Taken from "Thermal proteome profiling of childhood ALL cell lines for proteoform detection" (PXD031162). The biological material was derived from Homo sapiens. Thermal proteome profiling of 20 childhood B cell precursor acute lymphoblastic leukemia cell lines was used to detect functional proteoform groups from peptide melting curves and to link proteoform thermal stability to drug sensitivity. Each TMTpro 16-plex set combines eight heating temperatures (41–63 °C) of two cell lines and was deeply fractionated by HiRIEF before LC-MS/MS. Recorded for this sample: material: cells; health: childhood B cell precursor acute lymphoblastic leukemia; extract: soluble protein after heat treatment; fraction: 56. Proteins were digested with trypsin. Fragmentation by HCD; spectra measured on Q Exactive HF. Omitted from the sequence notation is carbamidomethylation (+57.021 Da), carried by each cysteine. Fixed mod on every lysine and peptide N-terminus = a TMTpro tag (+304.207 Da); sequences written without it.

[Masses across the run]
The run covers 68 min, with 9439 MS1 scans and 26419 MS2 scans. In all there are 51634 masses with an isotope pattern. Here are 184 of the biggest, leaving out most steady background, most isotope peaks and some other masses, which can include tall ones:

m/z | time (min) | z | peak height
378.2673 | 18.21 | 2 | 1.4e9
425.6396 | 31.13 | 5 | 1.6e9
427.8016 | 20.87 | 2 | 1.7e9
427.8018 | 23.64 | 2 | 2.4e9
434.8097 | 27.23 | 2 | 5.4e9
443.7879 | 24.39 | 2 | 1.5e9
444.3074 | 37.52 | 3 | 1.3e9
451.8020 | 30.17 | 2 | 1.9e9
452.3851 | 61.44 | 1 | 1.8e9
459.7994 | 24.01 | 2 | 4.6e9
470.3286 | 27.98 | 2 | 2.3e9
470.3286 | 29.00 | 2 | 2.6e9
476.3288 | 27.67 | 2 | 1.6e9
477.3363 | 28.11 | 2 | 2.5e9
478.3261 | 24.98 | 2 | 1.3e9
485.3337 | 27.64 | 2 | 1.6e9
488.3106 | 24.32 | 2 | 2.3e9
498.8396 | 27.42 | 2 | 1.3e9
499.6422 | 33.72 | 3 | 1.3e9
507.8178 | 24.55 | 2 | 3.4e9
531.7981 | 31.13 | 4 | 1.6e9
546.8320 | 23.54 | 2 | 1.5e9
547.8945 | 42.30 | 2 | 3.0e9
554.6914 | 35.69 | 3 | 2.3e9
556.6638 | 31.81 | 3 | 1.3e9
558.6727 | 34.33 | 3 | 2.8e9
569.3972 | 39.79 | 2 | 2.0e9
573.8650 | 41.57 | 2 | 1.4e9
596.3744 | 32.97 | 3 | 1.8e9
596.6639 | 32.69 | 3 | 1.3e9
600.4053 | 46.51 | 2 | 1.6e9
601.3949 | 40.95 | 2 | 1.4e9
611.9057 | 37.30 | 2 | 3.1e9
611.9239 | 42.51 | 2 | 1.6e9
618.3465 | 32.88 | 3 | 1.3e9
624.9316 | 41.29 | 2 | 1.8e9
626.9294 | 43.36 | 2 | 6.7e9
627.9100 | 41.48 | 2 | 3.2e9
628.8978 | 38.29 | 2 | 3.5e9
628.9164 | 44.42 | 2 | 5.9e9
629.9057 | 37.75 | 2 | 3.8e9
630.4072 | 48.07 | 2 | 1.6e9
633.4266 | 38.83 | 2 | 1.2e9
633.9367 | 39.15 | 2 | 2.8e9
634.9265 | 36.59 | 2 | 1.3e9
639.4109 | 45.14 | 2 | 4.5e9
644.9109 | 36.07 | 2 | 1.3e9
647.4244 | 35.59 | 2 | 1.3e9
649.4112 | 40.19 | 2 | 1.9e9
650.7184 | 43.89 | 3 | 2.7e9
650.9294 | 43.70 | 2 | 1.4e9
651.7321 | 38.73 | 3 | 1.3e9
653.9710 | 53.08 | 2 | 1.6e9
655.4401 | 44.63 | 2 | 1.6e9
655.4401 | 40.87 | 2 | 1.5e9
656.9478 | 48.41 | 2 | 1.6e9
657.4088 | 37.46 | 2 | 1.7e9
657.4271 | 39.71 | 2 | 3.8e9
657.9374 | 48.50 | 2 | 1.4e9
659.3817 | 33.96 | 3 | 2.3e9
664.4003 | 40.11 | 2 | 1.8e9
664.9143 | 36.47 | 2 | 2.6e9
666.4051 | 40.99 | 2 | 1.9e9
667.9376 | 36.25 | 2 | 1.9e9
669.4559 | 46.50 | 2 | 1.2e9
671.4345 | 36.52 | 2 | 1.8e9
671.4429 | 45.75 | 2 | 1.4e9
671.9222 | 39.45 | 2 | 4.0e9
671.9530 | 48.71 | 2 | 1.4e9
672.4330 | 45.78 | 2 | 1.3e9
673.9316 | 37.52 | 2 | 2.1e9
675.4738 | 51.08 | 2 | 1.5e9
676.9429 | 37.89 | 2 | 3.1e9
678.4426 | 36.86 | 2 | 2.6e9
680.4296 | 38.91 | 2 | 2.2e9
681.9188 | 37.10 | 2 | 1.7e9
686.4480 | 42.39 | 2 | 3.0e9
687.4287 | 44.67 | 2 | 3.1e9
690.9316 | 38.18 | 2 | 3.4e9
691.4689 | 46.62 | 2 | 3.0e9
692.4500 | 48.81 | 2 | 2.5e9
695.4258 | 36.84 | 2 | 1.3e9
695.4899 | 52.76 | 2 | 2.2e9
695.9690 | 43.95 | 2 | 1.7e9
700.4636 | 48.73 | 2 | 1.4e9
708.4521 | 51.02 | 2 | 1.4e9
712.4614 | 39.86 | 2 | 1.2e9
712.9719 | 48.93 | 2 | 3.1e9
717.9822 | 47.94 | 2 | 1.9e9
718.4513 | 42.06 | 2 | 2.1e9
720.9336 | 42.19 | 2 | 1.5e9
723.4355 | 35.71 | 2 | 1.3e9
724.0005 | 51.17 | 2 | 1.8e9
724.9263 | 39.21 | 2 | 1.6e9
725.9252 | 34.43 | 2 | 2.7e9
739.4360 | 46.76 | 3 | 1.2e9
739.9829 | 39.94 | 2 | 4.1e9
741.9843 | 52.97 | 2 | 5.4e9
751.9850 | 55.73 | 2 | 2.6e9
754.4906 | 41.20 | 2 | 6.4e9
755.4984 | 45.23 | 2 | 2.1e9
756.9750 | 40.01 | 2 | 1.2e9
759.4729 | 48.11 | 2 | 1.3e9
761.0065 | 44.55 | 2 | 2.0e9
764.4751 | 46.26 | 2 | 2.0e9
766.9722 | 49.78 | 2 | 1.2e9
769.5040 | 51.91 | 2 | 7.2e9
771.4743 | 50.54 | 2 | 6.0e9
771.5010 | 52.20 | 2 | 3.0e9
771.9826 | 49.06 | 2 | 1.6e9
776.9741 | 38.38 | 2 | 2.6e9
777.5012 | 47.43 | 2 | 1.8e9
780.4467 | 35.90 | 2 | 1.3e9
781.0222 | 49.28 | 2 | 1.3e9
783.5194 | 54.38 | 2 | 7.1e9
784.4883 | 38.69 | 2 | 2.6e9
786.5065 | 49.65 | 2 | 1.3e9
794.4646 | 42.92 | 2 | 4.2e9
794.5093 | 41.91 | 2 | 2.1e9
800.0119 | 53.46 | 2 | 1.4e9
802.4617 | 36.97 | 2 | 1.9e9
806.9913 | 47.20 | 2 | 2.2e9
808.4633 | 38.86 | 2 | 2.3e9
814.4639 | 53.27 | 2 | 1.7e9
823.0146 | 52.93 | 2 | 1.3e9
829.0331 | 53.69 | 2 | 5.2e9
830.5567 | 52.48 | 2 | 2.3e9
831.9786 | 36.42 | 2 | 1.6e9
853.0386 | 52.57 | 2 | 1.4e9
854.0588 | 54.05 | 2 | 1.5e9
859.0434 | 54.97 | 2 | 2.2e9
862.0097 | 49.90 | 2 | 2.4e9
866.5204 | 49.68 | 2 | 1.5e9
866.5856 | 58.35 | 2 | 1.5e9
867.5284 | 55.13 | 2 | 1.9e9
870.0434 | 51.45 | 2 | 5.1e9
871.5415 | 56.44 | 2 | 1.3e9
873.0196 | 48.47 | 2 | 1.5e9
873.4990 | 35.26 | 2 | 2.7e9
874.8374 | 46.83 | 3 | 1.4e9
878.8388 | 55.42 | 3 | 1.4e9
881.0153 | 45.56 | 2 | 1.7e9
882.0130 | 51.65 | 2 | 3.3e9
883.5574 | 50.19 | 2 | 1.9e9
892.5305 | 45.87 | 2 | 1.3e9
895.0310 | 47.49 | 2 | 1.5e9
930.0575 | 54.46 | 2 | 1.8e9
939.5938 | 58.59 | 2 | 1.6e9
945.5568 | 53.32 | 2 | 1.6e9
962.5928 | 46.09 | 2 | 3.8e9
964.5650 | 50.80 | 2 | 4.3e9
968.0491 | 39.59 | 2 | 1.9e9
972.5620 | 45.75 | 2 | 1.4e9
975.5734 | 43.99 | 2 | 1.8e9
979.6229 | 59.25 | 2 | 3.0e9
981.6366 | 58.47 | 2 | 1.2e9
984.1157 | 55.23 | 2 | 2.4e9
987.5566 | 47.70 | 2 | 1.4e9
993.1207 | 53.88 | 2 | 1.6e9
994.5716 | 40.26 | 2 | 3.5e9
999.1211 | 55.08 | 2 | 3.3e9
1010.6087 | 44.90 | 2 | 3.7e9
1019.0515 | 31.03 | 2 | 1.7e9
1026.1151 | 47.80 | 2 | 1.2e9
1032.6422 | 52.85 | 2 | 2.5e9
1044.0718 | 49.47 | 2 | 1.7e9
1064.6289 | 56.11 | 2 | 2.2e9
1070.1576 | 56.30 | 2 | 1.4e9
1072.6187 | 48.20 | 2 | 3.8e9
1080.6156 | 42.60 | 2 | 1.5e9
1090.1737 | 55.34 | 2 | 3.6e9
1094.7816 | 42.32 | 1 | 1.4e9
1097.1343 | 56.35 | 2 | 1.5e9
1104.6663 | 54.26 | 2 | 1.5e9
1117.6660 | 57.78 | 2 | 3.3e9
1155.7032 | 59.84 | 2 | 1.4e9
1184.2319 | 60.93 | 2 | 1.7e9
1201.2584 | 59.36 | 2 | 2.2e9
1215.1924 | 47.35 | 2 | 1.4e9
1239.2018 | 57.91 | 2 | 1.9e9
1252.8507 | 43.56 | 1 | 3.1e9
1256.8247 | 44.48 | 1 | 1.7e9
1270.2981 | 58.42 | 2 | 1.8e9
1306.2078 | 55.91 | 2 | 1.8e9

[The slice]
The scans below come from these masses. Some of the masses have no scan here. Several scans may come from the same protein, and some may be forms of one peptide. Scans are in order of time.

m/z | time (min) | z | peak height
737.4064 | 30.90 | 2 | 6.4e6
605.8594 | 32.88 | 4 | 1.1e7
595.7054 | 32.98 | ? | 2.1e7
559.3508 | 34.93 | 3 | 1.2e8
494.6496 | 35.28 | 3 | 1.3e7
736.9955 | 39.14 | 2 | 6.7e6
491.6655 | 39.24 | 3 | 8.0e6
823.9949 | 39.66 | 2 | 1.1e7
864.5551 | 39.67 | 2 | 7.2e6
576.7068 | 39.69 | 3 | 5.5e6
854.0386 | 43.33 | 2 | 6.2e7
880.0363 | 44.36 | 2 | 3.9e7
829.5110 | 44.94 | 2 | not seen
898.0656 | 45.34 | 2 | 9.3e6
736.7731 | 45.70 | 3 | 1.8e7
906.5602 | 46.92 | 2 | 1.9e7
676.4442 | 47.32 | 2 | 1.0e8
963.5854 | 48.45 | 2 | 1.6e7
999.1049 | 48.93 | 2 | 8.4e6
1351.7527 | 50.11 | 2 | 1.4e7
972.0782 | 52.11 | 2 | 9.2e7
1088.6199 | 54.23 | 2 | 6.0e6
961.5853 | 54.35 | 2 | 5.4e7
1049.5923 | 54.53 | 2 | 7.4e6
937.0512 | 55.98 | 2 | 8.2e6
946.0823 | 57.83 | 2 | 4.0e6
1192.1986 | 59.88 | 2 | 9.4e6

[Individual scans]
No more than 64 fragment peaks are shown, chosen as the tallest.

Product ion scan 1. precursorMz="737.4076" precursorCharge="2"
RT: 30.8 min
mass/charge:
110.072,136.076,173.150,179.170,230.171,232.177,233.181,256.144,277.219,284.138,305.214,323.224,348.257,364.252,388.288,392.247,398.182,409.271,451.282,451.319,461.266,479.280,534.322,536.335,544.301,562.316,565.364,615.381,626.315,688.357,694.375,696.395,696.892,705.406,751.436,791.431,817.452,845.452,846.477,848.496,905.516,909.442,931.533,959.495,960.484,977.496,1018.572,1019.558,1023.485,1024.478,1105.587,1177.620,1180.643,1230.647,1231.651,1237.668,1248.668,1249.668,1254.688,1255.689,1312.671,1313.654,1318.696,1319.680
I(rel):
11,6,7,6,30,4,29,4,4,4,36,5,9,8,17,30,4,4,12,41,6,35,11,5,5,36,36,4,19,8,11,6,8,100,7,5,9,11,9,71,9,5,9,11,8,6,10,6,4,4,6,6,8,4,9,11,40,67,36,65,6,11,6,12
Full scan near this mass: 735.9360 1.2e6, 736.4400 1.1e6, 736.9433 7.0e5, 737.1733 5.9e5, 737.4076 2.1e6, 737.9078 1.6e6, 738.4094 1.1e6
Interpretation: SSM[+15.9949]PWNK (prob. 99%)
Protein: RNA cytosine C(5)-methyltransferase NSUN2 (NSUN2, Q08J23)
Annotation: cleaved tag 305.214 | a1 364.252 | b1 392.247 | PWN internal 398.182 | a2 451.282 | y1 451.319 | b2-18 461.266 | b2 479.280 | b3-64 562.316 | y2 565.364 | b3 626.315 | precursor-64^2 705.406 | b5-64 845.452 | y4 848.496 | b5 909.442 | y5-64 931.533 | b6-64 959.495 | y6-64 1018.572 | b6 1023.485

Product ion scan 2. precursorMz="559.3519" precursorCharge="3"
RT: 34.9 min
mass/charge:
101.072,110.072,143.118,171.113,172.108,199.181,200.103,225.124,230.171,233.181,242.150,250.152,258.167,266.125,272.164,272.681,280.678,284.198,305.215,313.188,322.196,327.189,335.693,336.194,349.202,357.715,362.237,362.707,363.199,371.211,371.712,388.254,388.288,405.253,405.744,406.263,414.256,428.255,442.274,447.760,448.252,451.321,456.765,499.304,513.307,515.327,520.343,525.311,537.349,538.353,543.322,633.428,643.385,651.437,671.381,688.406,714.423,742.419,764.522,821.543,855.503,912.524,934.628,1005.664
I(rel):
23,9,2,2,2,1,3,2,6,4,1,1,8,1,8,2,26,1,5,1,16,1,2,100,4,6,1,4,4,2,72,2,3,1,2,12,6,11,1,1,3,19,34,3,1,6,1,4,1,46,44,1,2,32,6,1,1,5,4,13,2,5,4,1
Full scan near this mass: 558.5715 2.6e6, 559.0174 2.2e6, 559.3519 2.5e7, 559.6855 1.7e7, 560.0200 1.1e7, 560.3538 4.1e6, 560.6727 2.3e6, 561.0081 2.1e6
Interpretation: THQALGILSK (prob. 99%)
Protein: Lamina-associated polypeptide 2, isoform alpha (TMPO, P42166)
Annotation: imm. Q 101.072 | imm. H 110.072 | LG-28 internal 143.118 | LG internal 171.113 | QA-28 internal 172.108 | QA internal 200.103 | ALG internal 242.150 | HQ internal 266.125 | b2^2 272.164 | LGI internal 284.198 | cleaved tag 305.215 | QAL internal 313.188 | b3-18^2 327.189 | b3^2 336.194 | b4-18^2 362.707 | b4-17^2 363.199 | b4^2 371.712 | b1 406.263 | b5^2 428.255 | b6-18^2 447.760 | b6-17^2 448.252 | y1 451.321 | b6^2 456.765 | b7^2 513.307 | a2 515.327 | y2-18 520.343 | b2-18 525.311 | y2 538.353 | b2 543.322 | y3-18 633.428 | a3 643.385 | y3 651.437 | b3 671.381 | a4 714.423 | b4 742.419 | y4 764.522 | y5 821.543 | b5 855.503 | b6 912.524 | y6 934.628 | y7 1005.664

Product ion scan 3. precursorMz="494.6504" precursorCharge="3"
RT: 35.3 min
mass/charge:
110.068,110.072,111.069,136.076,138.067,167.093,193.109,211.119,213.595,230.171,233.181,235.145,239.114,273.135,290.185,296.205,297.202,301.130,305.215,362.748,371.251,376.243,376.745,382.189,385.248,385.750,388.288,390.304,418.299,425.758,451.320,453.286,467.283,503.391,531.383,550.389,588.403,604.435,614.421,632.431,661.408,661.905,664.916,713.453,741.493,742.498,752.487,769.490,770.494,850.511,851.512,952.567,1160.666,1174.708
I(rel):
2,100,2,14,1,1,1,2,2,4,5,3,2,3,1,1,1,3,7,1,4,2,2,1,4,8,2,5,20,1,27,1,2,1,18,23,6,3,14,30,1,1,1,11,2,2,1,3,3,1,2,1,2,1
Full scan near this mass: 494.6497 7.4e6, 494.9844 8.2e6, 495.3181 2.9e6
Interpretation: LLTHYVK (prob. 99%)
Protein: Vacuolar protein sorting-associated protein 51 homolog (VPS51, Q9UID3)
Annotation: imm. H 110.072 | imm. Y 136.076 | TH-28 internal 211.119 | TH internal 239.114 | HY-28 internal 273.135 | HY internal 301.130 | cleaved tag 305.215 | b4-18^2 376.243 | b4^2 385.248 | a1 390.304 | b1 418.299 | y4^2 425.758 | y1 451.320 | a2 503.391 | b2 531.383 | y2 550.389 | a3 604.435 | b3-18 614.421 | b3 632.431 | y3 713.453 | a4 741.493 | b4 769.490 | y4 850.511

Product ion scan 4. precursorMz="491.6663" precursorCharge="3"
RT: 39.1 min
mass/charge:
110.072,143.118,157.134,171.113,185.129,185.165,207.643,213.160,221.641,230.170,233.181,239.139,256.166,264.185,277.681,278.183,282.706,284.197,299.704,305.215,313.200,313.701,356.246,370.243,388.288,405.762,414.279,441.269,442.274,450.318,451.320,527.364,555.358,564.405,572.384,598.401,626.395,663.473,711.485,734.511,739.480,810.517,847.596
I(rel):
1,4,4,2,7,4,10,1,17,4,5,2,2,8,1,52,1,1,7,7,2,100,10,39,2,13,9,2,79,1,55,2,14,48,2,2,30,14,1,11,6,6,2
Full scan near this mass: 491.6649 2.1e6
Interpretation: HLALAVLK (prob. 99%)
Protein: Dedicator of cytokinesis protein 10 (DOCK10, Q96BY6)
Annotation: imm. H 110.072 | AV-28 internal 143.118 | LA-28 internal 157.134 | AV internal 171.113 | LA internal 185.129 | VL-28 internal 185.165 | VL internal 213.160 | b1^2 221.641 | ALA internal 256.166 | b2^2 278.183 | y2^2 282.706 | LAV internal 284.197 | cleaved tag 305.215 | b3^2 313.701 | b4^2 370.243 | b5^2 405.762 | a1 414.279 | b1 442.274 | y1 451.320 | a2 527.364 | b2 555.358 | y2 564.405 | a3 598.401 | b3 626.395 | y3 663.473 | a4 711.485 | y4 734.511 | b4 739.480 | b5 810.517 | y5 847.596

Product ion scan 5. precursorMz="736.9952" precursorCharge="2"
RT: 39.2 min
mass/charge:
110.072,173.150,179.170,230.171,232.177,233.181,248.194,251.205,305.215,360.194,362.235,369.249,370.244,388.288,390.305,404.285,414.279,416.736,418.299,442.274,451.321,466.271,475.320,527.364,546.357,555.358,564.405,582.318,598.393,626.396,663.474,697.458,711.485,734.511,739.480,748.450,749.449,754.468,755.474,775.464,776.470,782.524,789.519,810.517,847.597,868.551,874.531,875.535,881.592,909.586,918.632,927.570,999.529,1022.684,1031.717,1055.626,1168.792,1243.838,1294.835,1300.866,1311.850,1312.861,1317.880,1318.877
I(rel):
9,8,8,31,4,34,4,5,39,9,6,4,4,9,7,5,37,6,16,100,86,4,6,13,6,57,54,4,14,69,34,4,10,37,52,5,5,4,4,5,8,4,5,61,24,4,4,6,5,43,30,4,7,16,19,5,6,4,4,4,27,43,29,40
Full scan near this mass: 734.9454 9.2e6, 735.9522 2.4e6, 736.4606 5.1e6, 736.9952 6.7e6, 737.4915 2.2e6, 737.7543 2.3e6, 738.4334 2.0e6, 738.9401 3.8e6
The same neutral mass as scan 4, in a different charge state and at about the same time. Recurring here: that scan's b4, b4^2, b5, y1, y2, y3, y4 and y5.
Interpretation: HLALAVLK (prob. 99%)
Protein: Dedicator of cytokinesis protein 10 (DOCK10, Q96BY6)
Annotation: imm. H 110.072 | cleaved tag 305.215 | LALA internal 369.249 | b4^2 370.244 | a1 414.279 | b1 442.274 | y1 451.321 | a2 527.364 | b2 555.358 | y2 564.405 | b3 626.396 | y3 663.474 | a4 711.485 | y4 734.511 | b4 739.480 | a5 782.524 | b5 810.517 | y5 847.597 | a6 881.592 | b6 909.586 | y6 918.632 | y7 1031.717

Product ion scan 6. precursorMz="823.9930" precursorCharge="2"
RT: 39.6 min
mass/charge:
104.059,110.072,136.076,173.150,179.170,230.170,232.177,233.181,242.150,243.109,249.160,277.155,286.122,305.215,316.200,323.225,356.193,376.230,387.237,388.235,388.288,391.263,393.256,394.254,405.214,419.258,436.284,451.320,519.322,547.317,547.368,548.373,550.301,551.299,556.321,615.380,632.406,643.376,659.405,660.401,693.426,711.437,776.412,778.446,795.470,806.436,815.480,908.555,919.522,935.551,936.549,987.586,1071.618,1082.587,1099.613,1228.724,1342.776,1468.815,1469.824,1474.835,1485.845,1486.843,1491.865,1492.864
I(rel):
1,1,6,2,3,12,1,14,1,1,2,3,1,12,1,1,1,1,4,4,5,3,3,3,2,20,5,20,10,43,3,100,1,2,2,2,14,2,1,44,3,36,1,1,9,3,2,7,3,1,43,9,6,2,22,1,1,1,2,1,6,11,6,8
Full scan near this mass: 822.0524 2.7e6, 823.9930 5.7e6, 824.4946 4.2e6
Interpretation: NQIYIYPK (prob. 95%)
Protein: Dedicator of cytokinesis protein 10 (DOCK10, Q96BY6)
Annotation: imm. Y 136.076 | QI internal 242.150 | IY-28 internal 249.160 | IY internal 277.155 | cleaved tag 305.215 | a1 391.263 | QIY internal 405.214 | b1 419.258 | y1 451.320 | a2 519.322 | b2 547.317 | y2 548.373 | a3 632.406 | b3-17 643.376 | b3 660.401 | y3-18 693.426 | y3 711.437 | b4-17 806.436 | precursor-17^2 815.480 | a5 908.555 | b5-17 919.522 | b5 936.549 | y5 987.586 | a6 1071.618 | b6-17 1082.587 | b6 1099.613 | y7 1228.724

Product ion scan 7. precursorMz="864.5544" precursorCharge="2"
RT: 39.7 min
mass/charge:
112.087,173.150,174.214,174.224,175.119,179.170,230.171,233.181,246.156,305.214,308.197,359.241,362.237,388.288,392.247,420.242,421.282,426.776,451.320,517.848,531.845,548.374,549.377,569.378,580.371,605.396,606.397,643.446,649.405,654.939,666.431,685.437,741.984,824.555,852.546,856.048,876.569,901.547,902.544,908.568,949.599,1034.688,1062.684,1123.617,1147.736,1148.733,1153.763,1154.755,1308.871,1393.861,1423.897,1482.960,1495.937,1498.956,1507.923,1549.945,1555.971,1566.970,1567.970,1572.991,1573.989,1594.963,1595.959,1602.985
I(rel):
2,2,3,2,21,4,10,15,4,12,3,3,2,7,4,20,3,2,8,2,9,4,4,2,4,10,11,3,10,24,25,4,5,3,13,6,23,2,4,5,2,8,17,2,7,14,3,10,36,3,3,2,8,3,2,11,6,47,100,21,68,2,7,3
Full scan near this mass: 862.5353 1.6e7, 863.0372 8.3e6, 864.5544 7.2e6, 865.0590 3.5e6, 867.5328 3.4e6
Interpretation: DKPLPPLLAR (prob. 99%)
Protein: Chromodomain-helicase-DNA-binding protein 4 (CHD4, Q14839) (or a close relative)
Annotation: imm. R-17 112.087 | y1 175.119 | y2 246.156 | cleaved tag 305.214 | PLP internal 308.197 | y3 359.241 | a1 392.247 | b1 420.242 | LPPL internal 421.282 | y5 569.378 | b5^2 580.371 | KPL internal 643.446 | y6-17 649.405 | y9^2 654.939 | y6 666.431 | b7^2 685.437 | b8^2 741.984 | a2 824.555 | b2 852.546 | precursor-17^2 856.048 | y8 876.569 | b3 949.599 | a4 1034.688 | b4 1062.684 | y9 1308.871 | b8 1482.960

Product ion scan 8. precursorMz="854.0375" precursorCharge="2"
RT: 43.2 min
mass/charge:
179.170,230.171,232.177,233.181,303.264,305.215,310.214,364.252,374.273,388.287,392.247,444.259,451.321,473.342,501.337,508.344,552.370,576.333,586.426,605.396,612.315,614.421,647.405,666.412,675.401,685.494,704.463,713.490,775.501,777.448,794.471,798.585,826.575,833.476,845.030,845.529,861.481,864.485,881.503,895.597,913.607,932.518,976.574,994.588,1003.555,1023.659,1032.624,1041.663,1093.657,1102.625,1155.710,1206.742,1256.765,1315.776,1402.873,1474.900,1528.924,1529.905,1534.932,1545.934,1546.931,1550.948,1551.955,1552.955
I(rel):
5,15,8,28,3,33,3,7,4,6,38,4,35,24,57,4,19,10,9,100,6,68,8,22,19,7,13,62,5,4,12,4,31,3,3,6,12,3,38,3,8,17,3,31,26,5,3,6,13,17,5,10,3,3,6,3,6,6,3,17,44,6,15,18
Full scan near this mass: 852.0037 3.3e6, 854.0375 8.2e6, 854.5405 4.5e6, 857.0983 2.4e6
Interpretation: PVLVLSQNTK (prob. 99%)
Protein: T-complex protein 1 subunit gamma (CCT3, P49368)
Annotation: cleaved tag 305.215 | a1 374.273 | y1 451.321 | a2 473.342 | b2 501.337 | y2 552.370 | a3 586.426 | b3 614.421 | y3 666.412 | a4 685.494 | b4 713.490 | y4-17 777.448 | y4 794.471 | a5 798.585 | b5 826.575 | precursor-18^2 845.030 | precursor-17^2 845.529 | y5-17 864.485 | y5 881.503 | b6-18 895.597 | b6 913.607 | y6-18 976.574 | y6 994.588 | b7-18 1023.659 | b7 1041.663 | y7 1093.657 | b8 1155.710 | y8 1206.742 | b9 1256.765

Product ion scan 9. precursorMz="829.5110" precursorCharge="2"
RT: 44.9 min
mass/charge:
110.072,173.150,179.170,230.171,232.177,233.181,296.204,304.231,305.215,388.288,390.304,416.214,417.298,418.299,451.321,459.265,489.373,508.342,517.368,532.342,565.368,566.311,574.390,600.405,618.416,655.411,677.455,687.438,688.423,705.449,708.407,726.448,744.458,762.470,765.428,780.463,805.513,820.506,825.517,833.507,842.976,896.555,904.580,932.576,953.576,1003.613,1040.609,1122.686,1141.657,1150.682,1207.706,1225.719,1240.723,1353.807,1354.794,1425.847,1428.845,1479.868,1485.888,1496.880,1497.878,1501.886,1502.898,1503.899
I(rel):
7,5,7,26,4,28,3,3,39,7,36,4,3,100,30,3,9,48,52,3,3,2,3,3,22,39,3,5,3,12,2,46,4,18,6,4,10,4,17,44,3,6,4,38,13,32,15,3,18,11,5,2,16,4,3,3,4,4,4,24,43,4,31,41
Interpretation: LVTSGAVAFGK (prob. 99%)
Protein: Delta-1-pyrroline-5-carboxylate synthase (ALDH18A1, P54886)
Annotation: cleaved tag 305.215 | a1 390.304 | b1 418.299 | y1 451.321 | a2 489.373 | y2 508.342 | b2 517.368 | b3-18 600.405 | b3 618.416 | y3 655.411 | a4 677.455 | b4-18 687.438 | b4 705.449 | y4 726.448 | b5-18 744.458 | b5 762.470 | a6 805.513 | precursor-18^2 820.506 | y5 825.517 | b6 833.507 | y6 896.555 | a7 904.580 | b7 932.576 | y7 953.576 | b8 1003.613 | y8 1040.609 | a9 1122.686 | y9 1141.657 | b9 1150.682 | b10 1207.706 | y10 1240.723

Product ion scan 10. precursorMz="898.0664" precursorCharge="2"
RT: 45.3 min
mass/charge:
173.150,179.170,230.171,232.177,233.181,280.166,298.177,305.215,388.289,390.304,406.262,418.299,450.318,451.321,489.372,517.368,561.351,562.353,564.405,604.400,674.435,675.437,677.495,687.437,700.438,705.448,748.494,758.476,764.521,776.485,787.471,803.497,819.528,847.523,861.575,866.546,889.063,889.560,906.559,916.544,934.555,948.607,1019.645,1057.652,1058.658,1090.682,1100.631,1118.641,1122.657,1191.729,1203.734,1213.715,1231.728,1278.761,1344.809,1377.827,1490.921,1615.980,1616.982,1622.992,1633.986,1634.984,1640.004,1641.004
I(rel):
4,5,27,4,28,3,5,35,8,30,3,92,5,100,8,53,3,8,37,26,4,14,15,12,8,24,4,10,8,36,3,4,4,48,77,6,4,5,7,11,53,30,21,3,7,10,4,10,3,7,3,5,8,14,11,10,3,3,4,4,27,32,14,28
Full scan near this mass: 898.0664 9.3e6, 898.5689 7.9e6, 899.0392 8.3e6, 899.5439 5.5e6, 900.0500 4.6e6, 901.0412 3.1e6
Interpretation: LVSTAASPSLIK (prob. 99%)
Protein: Lamina-associated polypeptide 2, isoform alpha (TMPO, P42166)
Annotation: PSL-18 internal 280.166 | PSL internal 298.177 | cleaved tag 305.215 | a1 390.304 | b1 418.299 | y1 451.321 | a2 489.372 | b2 517.368 | y2 564.405 | b3 604.400 | y3 677.495 | b4-18 687.437 | b4 705.448 | a5 748.494 | b5-18 758.476 | y4 764.521 | b5 776.485 | a6 819.528 | b6 847.523 | y5 861.575 | precursor-18^2 889.063 | precursor-17^2 889.560 | a7 906.559 | b7-18 916.544 | b7 934.555 | y6 948.607 | y7 1019.645 | y8 1090.682 | b9-18 1100.631 | b9 1118.641 | y9 1191.729 | a10 1203.734 | b10-18 1213.715 | b10 1231.728 | y10 1278.761 | b11 1344.809 | y11 1377.827

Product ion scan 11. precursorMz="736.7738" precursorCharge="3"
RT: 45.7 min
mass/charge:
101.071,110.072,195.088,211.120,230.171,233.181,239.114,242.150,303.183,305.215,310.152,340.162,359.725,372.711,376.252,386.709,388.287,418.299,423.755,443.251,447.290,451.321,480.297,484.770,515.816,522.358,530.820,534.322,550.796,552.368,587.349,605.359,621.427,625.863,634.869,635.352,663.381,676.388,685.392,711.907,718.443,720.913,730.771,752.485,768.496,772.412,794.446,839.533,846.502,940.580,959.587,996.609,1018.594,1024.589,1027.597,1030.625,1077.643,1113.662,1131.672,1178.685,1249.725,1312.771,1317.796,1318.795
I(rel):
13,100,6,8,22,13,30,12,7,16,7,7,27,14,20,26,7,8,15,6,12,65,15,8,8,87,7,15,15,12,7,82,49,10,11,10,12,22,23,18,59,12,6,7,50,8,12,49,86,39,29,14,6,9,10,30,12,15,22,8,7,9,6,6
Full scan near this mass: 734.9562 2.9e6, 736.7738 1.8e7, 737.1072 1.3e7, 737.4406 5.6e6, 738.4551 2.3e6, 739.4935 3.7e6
Interpretation: AASALQIATHTAFVAK (prob. 99%)
Protein: Lamina-associated polypeptide 2, isoform alpha (TMPO, P42166)
Annotation: imm. Q 101.071 | imm. H 110.072 | TH-28 internal 211.120 | TH internal 239.114 | LQ internal 242.150 | cleaved tag 305.215 | ATH internal 310.152 | THT internal 340.162 | b1 376.252 | b2 447.290 | y1 451.321 | y2 522.358 | b3 534.322 | b4-18 587.349 | b4 605.359 | y3 621.427 | b10-18^2 625.863 | b10^2 634.869 | b11-18^2 676.388 | b11^2 685.392 | b12-18^2 711.907 | b5 718.443 | b12^2 720.913 | precursor-18^3 730.771 | y4 768.496 | b13^2 794.446 | y5 839.533 | b6 846.502 | y6 940.580 | b7 959.587 | b8 1030.625 | y7 1077.643 | b9-18 1113.662 | b9 1131.672 | y8 1178.685 | y9 1249.725

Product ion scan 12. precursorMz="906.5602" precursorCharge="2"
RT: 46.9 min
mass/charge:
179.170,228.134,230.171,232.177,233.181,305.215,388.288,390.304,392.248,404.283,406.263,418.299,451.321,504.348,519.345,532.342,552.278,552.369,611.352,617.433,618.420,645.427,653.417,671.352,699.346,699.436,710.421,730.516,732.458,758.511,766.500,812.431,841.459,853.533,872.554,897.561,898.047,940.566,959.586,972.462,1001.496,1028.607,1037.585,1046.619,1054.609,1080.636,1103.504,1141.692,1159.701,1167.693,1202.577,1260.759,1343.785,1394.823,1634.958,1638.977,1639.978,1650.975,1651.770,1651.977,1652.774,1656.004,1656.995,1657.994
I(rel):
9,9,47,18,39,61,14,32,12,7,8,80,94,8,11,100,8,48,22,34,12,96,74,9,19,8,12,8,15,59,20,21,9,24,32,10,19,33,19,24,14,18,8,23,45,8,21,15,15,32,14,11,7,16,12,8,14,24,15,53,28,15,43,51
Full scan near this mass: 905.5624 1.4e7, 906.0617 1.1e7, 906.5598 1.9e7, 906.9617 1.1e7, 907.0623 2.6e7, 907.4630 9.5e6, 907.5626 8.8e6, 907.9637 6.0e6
Interpretation: LNIINSSITTK (prob. 99%)
Protein: T-complex protein 1 subunit gamma (CCT3, P49368)
Annotation: NI internal 228.134 | cleaved tag 305.215 | a1 390.304 | b1 418.299 | y1 451.321 | a2 504.348 | b2 532.342 | y2 552.369 | a3 617.433 | b3 645.427 | y3 653.417 | a4 730.516 | b4 758.511 | y4 766.500 | y5 853.533 | b5 872.554 | precursor-18^2 897.561 | precursor-17^2 898.047 | y6 940.566 | b6 959.586 | b7-18 1028.607 | y7-17 1037.585 | b7 1046.619 | y7 1054.609 | b8-18 1141.692 | b8 1159.701 | y8 1167.693 | b9 1260.759 | b10-18 1343.785 | y10 1394.823

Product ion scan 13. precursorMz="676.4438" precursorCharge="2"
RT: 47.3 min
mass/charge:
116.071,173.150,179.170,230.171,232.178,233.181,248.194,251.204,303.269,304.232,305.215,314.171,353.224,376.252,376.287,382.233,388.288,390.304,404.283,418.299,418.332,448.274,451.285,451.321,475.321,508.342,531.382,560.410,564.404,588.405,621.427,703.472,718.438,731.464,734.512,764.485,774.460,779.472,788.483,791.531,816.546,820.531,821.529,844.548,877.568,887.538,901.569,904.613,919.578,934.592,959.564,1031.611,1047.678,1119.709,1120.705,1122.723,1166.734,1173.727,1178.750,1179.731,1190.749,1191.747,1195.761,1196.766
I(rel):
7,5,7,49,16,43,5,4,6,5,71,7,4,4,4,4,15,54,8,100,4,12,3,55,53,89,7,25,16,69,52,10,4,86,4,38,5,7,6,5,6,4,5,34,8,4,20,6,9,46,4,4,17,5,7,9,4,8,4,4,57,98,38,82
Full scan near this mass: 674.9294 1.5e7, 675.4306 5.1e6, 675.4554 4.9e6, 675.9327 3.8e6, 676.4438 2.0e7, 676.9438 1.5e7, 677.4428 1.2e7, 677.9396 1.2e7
Interpretation: LGLE[+14.0157]LGK (prob. 90%)
Protein: Ribose-phosphate pyrophosphokinase 2 (PRPS2, P11908) (or a close relative)
Annotation: cleaved tag 305.215 | GLE[+14.0157] internal 314.171 | a1 390.304 | b1 418.299 | y1 451.321 | b2 475.321 | y2 508.342 | a3 560.410 | b3 588.405 | y3 621.427 | a4 703.472 | b4 731.464 | y4 764.485 | b5 844.548 | y5 877.568 | b6 901.569 | y6 934.592

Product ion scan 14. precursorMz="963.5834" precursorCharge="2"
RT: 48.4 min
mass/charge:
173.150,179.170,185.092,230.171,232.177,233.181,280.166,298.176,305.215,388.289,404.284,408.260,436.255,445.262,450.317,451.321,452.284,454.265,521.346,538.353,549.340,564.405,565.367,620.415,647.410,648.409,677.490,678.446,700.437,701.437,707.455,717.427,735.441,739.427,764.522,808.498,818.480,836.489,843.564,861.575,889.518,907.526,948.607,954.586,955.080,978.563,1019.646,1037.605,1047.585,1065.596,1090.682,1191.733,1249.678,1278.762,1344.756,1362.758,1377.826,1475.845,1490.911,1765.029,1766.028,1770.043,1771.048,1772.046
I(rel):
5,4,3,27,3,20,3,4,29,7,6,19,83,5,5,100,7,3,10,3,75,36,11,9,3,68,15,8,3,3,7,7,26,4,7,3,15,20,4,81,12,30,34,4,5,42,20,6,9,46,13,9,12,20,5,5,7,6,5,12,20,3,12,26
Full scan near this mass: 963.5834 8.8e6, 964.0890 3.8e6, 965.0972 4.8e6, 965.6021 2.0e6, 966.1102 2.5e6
Relative to scan 10, this peptide measures about 131.03 Da heavier. The peaks in common include that scan's y4, y5, y6, y7, y8, y9, y10 and y11. Shifted by that mass: that scan's b1 to 549.340 (b2 here), b2 to 648.409 (b3 here), b3 to 735.441 (b4 here), b4 to 836.489 (b5 here), b5 to 907.526 (b6 here).
Interpretation: MLVSTAASPSLIK (prob. 99%)
Protein: Lamina-associated polypeptide 2, isoform alpha (TMPO, P42166)
Annotation: SP internal 185.092 | PSL-18 internal 280.166 | PSL internal 298.176 | cleaved tag 305.215 | a1 408.260 | b1 436.255 | y1 451.321 | a2 521.346 | b2 549.340 | y2 564.405 | a3 620.415 | b3 648.409 | y3 677.490 | b4-18 717.427 | b4 735.441 | y4 764.522 | a5 808.498 | b5-18 818.480 | b5 836.489 | y5-18 843.564 | y5 861.575 | b6-18 889.518 | b6 907.526 | y6 948.607 | precursor-18^2 954.586 | precursor-17^2 955.080 | b7 978.563 | y7 1019.646 | a8 1037.605 | b8-18 1047.585 | b8 1065.596 | y8 1090.682 | y9 1191.733 | b10 1249.678 | y10 1278.762 | b11-18 1344.756 | b11 1362.758 | y11 1377.826 | b12 1475.845 | y12 1490.911

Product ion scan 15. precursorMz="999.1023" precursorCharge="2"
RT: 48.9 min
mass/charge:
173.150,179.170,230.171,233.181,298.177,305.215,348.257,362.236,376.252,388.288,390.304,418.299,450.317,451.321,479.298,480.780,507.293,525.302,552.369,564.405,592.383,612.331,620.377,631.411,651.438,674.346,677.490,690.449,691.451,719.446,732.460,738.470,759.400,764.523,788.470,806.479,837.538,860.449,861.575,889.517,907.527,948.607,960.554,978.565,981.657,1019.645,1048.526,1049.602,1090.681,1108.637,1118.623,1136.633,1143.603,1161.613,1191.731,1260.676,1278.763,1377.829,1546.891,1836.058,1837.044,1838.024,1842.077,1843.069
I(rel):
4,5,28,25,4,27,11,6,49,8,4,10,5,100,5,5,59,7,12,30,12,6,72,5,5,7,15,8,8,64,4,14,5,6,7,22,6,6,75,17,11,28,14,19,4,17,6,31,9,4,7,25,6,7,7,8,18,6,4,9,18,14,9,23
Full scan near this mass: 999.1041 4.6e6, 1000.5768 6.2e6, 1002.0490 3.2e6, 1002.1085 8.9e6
Against scan 14, this peptide measures about 71.04 Da heavier. The peaks in common include that scan's y4, y5, y6, y7, y8, y9, y10 and y11. Moved by the same mass: scan 14's b1 to 507.293 (b2 here), b2 to 620.377 (b3 here), b3 to 719.446 (b4 here), b4 to 806.479 (b5 here), b5 to 907.527 (b6 here).
Interpretation: AMLVSTAASPSLIK (prob. 99%)
Protein: Lamina-associated polypeptide 2, isoform alpha (TMPO, P42166)
Annotation: PSL internal 298.177 | cleaved tag 305.215 | a1 348.257 | b1 376.252 | y1 451.321 | a2 479.298 | b2 507.293 | y2 564.405 | a3 592.383 | b3 620.377 | y3 677.490 | a4 691.451 | b4 719.446 | y4 764.523 | b5-18 788.470 | b5 806.479 | y5 861.575 | b6-18 889.517 | b6 907.527 | y6 948.607 | b7-18 960.554 | b7 978.565 | y7 1019.645 | b8 1049.602 | y8 1090.681 | a9 1108.637 | b9-18 1118.623 | b9 1136.633 | y9 1191.731 | y10 1278.763 | y11 1377.829 | b13 1546.891

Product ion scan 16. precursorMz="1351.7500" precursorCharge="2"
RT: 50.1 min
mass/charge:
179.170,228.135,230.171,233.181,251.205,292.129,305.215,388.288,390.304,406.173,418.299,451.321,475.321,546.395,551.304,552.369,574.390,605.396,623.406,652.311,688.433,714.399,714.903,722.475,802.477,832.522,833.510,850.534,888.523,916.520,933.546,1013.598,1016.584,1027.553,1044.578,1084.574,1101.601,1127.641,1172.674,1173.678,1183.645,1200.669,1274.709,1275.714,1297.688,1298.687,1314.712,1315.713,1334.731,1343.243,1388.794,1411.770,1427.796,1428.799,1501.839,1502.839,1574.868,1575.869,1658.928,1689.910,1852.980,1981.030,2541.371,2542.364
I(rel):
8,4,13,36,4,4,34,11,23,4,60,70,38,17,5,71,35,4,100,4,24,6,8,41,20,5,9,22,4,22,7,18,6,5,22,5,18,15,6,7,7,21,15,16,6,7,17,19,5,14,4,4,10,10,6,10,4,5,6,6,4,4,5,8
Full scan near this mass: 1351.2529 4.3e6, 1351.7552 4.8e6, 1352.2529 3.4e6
Interpretation: LGVNNNQGVNIFNYQVATK via the M+1 peak (prob. 45%) / LGVNNNQGVNIFN[+0.9840]YQVATK (prob. 15%) / LGVNNNQGVN[+0.9840]IFNYQVATK (prob. 5%)
Protein: Rabankyrin-5 (ANKFY1, Q9P2R3), if the peptide is right
Annotation under the best match: NI internal 228.135 | YQ internal 292.129 | cleaved tag 305.215 | a1 390.304 | NYQ internal 406.173 | b1 418.299 | y1 451.321 | b2 475.321 | a3 546.395 | y2 552.369 | b3 574.390 | y3-18 605.396 | y3 623.406 | b4 688.433 | y4 722.475 | b5 802.477 | y5-18 832.522 | y5-17 833.510 | y5 850.534 | a6 888.523 | b6 916.520 | y6 1013.598 | a7 1016.584 | b7-17 1027.553 | b7 1044.578 | b8-17 1084.574 | b8 1101.601 | y7 1127.641 | a9 1172.674 | a9+i 1173.678 | b9-17 1183.645 | b9 1200.669 | y8 1274.709 | y8+i 1275.714 | b10-17 1297.688 | b10-17+i 1298.687 | b10 1314.712 | b10+i 1315.713 | b11 1427.796 | b11+i 1428.799 | y10 1501.839 | y10+i 1502.839 | b12 1574.868 | b12+i 1575.869

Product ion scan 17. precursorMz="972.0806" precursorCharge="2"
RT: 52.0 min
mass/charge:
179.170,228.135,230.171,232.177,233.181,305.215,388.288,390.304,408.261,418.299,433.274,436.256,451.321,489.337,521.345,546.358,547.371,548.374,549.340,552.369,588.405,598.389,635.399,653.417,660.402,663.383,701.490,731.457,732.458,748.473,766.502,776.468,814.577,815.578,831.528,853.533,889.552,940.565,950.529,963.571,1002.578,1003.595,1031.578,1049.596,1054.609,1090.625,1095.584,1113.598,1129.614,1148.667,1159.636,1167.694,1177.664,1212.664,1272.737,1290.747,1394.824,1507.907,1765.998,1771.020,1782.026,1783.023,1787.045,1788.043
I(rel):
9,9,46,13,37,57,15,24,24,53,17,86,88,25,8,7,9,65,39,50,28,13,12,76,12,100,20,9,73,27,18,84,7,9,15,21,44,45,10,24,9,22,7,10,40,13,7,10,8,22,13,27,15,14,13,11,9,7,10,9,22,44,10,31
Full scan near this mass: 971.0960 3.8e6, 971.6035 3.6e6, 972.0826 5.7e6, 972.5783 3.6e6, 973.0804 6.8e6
Compared with scan 12, the neutral mass is about 131.04 Da heavier. Shared peaks include that scan's y2, y3, y4, y5, y6, y7, y8 and y10. Shifted by that mass: scan 12's b1 to 549.340 (b2 here), b2 to 663.383 (b3 here), b3 to 776.468 (b4 here), b4 to 889.552 (b5 here), b5 to 1003.595 (b6 here).
Interpretation: MLNIINSSITTK (prob. 99%)
Protein: T-complex protein 1 subunit gamma (CCT3, P49368)
Annotation: LN internal 228.135 | cleaved tag 305.215 | a1 408.261 | b1 436.256 | y1 451.321 | a2 521.345 | b2 549.340 | y2 552.369 | y3 653.417 | b3 663.383 | a4 748.473 | y4 766.502 | b4 776.468 | y5 853.533 | b5 889.552 | y6 940.565 | precursor-17^2 963.571 | b6 1003.595 | y7 1054.609 | b7 1090.625 | y8 1167.694 | b8 1177.664 | b9-18 1272.737 | b9 1290.747 | y10 1394.824 | y11 1507.907

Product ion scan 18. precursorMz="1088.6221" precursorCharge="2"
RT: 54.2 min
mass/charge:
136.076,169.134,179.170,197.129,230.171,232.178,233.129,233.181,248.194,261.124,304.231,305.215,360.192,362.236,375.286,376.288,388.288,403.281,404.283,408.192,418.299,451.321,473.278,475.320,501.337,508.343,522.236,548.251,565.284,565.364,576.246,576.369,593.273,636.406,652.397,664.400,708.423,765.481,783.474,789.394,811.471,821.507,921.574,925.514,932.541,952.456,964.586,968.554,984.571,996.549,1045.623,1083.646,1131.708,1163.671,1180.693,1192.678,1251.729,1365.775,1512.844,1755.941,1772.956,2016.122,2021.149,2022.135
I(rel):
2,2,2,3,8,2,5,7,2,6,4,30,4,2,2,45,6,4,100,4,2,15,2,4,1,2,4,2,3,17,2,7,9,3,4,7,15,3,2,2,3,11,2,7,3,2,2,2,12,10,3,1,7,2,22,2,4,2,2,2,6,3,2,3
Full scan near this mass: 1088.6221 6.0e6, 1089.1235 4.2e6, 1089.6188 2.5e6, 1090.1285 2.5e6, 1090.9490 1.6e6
Interpretation: VPYFNAPVYLE[+14.0157]NK (prob. 90%)
Protein: H/ACA ribonucleoprotein complex subunit 1 (GAR1, Q9NY12)
Annotation: imm. Y 136.076 | PV-28 internal 169.134 | PV internal 197.129 | PY-28 internal 233.129 | PY internal 261.124 | cleaved tag 305.215 | PVY internal 360.192 | a1 376.288 | b1 404.283 | PYF internal 408.192 | y1 451.321 | PVYL internal 473.278 | b2 501.337 | PYFN internal 522.236 | y2 565.364 | PYFNA internal 593.273 | a3 636.406 | b3 664.400 | y3 708.423 | a4 783.474 | b4 811.471 | y4 821.507 | b5 925.514 | a6 968.554 | y5 984.571 | b6 996.549 | y6 1083.646 | y7-17 1163.671 | y7 1180.693 | b8 1192.678 | y8 1251.729 | y9 1365.775 | y10 1512.844 | y12-17 1755.941 | y12 1772.956

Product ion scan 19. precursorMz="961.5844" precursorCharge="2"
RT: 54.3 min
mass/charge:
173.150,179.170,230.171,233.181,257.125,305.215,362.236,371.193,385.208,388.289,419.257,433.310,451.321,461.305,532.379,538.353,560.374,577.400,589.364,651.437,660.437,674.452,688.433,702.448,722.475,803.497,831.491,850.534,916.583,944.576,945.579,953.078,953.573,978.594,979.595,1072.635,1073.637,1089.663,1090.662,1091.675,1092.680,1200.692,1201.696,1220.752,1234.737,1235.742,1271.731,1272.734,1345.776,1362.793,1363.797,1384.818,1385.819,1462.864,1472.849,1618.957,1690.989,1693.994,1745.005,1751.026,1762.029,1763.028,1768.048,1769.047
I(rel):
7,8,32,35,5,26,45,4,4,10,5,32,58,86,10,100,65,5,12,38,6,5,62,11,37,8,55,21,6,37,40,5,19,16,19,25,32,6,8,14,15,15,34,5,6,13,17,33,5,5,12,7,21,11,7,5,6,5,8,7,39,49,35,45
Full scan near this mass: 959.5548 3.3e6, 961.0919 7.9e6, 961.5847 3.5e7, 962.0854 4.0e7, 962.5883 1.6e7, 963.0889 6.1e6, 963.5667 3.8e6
Interpretation: GVVQE[+14.0157]LQQAISK (prob. 90%)
Protein: Elongation factor 1-delta (EEF1D, P29692)
Annotation: QQ internal 257.125 | cleaved tag 305.215 | b1 362.236 | VQE[+14.0157] internal 371.193 | QE[+14.0157]L internal 385.208 | a2 433.310 | y1 451.321 | b2 461.305 | a3 532.379 | y2 538.353 | b3 560.374 | y3 651.437 | a4 660.437 | b4 688.433 | y4 722.475 | a5 803.497 | b5 831.491 | y5 850.534 | a6 916.583 | b6 944.576 | b6+i 945.579 | precursor-17^2 953.078 | y6 978.594 | y6+i 979.595 | b7 1072.635 | b7+i 1073.637 | y7 1091.675 | y7+i 1092.680 | b8 1200.692 | y8 1234.737 | b9 1271.731 | y9-17 1345.776 | y9 1362.793 | b10 1384.818

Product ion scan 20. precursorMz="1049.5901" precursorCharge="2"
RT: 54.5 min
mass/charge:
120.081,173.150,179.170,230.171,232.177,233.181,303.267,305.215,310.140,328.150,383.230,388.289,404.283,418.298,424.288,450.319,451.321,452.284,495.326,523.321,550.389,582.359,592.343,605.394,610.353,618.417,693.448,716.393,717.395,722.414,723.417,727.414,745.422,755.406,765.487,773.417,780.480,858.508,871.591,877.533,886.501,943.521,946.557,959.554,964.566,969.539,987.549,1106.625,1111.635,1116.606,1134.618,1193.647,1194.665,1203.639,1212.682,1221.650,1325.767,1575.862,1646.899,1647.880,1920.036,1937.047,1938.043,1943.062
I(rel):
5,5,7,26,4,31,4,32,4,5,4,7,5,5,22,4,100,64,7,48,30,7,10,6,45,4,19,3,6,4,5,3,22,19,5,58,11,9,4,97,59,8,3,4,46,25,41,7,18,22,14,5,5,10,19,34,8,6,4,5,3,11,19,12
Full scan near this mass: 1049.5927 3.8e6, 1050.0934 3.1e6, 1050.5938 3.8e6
Interpretation: FASYLTFSPSE[+14.0157]VK (prob. 90%)
Protein: Delta-1-pyrroline-5-carboxylate synthase (ALDH18A1, P54886)
Annotation: imm. F 120.081 | cleaved tag 305.215 | PSE[+14.0157]-18 internal 310.140 | PSE[+14.0157] internal 328.150 | a1 424.288 | y1 451.321 | b1 452.284 | a2 495.326 | b2 523.321 | y2 550.389 | a3 582.359 | b3-18 592.343 | b3 610.353 | y3 693.448 | a4 745.422 | b4-18 755.406 | b4 773.417 | y4 780.480 | a5 858.508 | y5 877.533 | b5 886.501 | y6-18 946.557 | a6 959.554 | y6 964.566 | b6-18 969.539 | b6 987.549 | a7 1106.625 | y7 1111.635 | b7-18 1116.606 | b7 1134.618 | a8 1193.647 | y8-18 1194.665 | b8-18 1203.639 | y8 1212.682 | b8 1221.650 | y9 1325.767 | y11 1575.862 | y12 1646.899

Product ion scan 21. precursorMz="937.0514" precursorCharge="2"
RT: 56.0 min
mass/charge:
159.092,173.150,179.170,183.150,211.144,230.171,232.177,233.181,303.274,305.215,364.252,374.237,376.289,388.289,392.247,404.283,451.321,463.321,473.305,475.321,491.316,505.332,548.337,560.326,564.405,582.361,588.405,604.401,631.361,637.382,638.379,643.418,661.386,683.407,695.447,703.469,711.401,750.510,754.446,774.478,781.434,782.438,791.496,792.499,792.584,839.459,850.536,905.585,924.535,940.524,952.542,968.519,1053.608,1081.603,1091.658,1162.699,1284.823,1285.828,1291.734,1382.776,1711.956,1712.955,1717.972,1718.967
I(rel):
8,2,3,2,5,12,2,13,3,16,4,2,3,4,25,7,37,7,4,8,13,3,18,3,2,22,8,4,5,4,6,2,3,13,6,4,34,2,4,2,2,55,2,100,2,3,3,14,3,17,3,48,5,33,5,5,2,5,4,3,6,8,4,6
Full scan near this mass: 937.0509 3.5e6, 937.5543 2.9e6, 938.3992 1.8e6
Interpretation: SVGYAWLPLMK (prob. 99%)
Protein: Dedicator of cytokinesis protein 10 (DOCK10, Q96BY6)
Annotation: imm. W 159.092 | LP-28 internal 183.150 | LP internal 211.144 | cleaved tag 305.215 | a1 364.252 | b1 392.247 | y1 451.321 | a2 463.321 | b2-18 473.305 | b2 491.316 | b3 548.337 | y2 582.361 | a4 683.407 | y3 695.447 | b4 711.401 | a5 754.446 | b5 782.438 | y4 792.499 | y5 905.585 | a6 940.524 | b6 968.519 | a7 1053.608 | b7 1081.603 | y6 1091.658 | y7 1162.699 | b9 1291.734 | y9 1382.776

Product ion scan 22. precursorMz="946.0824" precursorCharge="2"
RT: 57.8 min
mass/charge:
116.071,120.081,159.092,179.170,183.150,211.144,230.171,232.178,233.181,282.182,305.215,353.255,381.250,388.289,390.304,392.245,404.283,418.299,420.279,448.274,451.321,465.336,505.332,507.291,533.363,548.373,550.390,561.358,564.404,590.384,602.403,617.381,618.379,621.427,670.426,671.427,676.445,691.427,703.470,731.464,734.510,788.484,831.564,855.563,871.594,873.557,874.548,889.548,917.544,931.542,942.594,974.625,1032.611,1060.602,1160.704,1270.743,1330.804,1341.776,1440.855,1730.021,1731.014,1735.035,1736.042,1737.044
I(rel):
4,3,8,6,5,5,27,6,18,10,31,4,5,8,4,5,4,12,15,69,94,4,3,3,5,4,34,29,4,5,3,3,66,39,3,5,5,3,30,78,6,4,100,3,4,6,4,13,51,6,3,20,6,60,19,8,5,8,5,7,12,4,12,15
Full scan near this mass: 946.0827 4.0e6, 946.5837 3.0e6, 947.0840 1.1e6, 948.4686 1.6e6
Interpretation: E[+14.0157]LGIWE[+14.0157]PLAVK (prob. 90%)
Protein: T-complex protein 1 subunit gamma (CCT3, P49368)
Annotation: imm. W 159.092 | PL-28 internal 183.150 | PL internal 211.144 | PLA internal 282.182 | cleaved tag 305.215 | PLAV internal 381.250 | a1 420.279 | b1 448.274 | y1 451.321 | a2 533.363 | y2 550.390 | b2 561.358 | a3 590.384 | b3 618.379 | y3 621.427 | a4 703.470 | b4 731.464 | y4 734.510 | y5 831.564 | a5 889.548 | b5 917.544 | y6 974.625 | a6 1032.611 | b6 1060.602 | y7 1160.704 | b8 1270.743 | y9 1330.804 | b9 1341.776 | b10 1440.855

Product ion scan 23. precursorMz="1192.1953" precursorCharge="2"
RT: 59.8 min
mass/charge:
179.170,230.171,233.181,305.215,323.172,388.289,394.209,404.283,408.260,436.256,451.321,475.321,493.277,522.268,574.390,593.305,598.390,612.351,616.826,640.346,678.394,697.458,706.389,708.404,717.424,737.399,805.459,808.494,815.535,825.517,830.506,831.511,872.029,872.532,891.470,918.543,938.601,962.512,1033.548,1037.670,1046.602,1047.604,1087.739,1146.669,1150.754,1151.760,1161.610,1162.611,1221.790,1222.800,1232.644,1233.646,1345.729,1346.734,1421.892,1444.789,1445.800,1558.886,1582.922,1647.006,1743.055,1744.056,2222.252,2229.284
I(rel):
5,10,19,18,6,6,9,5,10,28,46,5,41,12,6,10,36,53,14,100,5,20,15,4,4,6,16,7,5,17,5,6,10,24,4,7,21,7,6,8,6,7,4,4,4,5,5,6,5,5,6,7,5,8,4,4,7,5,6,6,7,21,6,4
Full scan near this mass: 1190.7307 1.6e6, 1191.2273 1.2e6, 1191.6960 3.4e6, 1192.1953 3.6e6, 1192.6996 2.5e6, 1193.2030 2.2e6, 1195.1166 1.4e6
Interpretation: MGFPPGAAQALVLQVFK via the M+1 peak (prob. 90%)
Protein: NudC domain-containing protein 3 (NUDCD3, Q8IVD9)
Annotation: cleaved tag 305.215 | PPGA internal 323.172 | PPGAA internal 394.209 | a1 408.260 | b1 436.256 | y1 451.321 | b2 493.277 | PPGAAQ internal 522.268 | y2 598.390 | a3 612.351 | b3 640.346 | y3 697.458 | b4 737.399 | y4-17 808.494 | y4 825.517 | y14^2 872.029 | y14^2+i 872.532 | b6 891.470 | y5 938.601 | b7 962.512 | b8 1033.548 | y6 1037.670 | y7 1150.754 | y7+i 1151.760 | b9 1161.610 | b9+i 1162.611 | y8 1221.790 | y8+i 1222.800 | b10 1232.644 | b10+i 1233.646 | b11 1345.729 | b11+i 1346.734 | b12 1444.789 | b12+i 1445.800 | y14 1743.055 | y14+i 1744.056

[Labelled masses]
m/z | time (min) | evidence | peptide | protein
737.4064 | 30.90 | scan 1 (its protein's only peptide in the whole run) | SSM[+15.9949]PWNK | NSUN2 (rests on one peptide)
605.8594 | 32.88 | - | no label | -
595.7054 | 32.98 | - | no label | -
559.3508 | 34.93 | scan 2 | THQALGILSK | TMPO
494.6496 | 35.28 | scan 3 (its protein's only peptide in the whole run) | LLTHYVK | VPS51 (rests on one peptide)
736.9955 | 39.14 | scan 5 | HLALAVLK | DOCK10
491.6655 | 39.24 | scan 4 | HLALAVLK | DOCK10
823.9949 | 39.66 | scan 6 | NQIYIYPK | DOCK10
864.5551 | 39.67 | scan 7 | DKPLPPLLAR | CHD4 (or a close relative)
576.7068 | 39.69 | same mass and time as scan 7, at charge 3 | DKPLPPLLAR | CHD4 (or a close relative)
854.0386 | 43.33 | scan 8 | PVLVLSQNTK | CCT3
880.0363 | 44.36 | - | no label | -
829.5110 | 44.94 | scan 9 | LVTSGAVAFGK | ALDH18A1
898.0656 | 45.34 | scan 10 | LVSTAASPSLIK | TMPO
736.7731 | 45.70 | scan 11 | AASALQIATHTAFVAK | TMPO
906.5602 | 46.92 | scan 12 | LNIINSSITTK | CCT3
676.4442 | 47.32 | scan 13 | LGLE[+14.0157]LGK | PRPS2 (or a close relative)
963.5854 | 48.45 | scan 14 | MLVSTAASPSLIK | TMPO
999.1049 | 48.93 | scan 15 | AMLVSTAASPSLIK | TMPO
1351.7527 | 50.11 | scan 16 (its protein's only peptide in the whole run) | LGVNNNQGVNIFNYQVATK via the M+1 peak (only a guess) | ANKFY1, if the peptide is right (rests on one peptide)
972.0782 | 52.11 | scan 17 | MLNIINSSITTK | CCT3
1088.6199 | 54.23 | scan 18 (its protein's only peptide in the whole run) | VPYFNAPVYLE[+14.0157]NK | GAR1 (rests on one peptide)
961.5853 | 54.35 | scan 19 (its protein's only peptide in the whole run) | GVVQE[+14.0157]LQQAISK | EEF1D (rests on one peptide)
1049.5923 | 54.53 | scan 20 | FASYLTFSPSE[+14.0157]VK | ALDH18A1
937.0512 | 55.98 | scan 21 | SVGYAWLPLMK | DOCK10
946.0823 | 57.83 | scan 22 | E[+14.0157]LGIWE[+14.0157]PLAVK | CCT3
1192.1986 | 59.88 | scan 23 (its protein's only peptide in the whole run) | MGFPPGAAQALVLQVFK via the M+1 peak | NUDCD3 (rests on one peptide)

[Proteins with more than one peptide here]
- Scans 2, 10, 11, 14 and 15: 5 peptides of Lamina-associated polypeptide 2, isoform alpha (TMPO, P42166). These scans cover residues 302-315, 576-591 and 611-620 of its 694 residues.
- Scans 4, 5, 6 and 21: 3 peptides of Dedicator of cytokinesis protein 10 (DOCK10, Q96BY6). These scans cover residues 673-680, 786-796 and 1173-1180 of its 2186 residues.
- Scans 8, 12, 17 and 22: 4 peptides of T-complex protein 1 subunit gamma (CCT3, P49368). These scans cover residues 6-15, 152-163 and 492-502 of its 545 residues.
- Scans 9 and 20: 2 peptides of Delta-1-pyrroline-5-carboxylate synthase (ALDH18A1, P54886). These scans cover residues 114-124 and 650-662 of its 795 residues.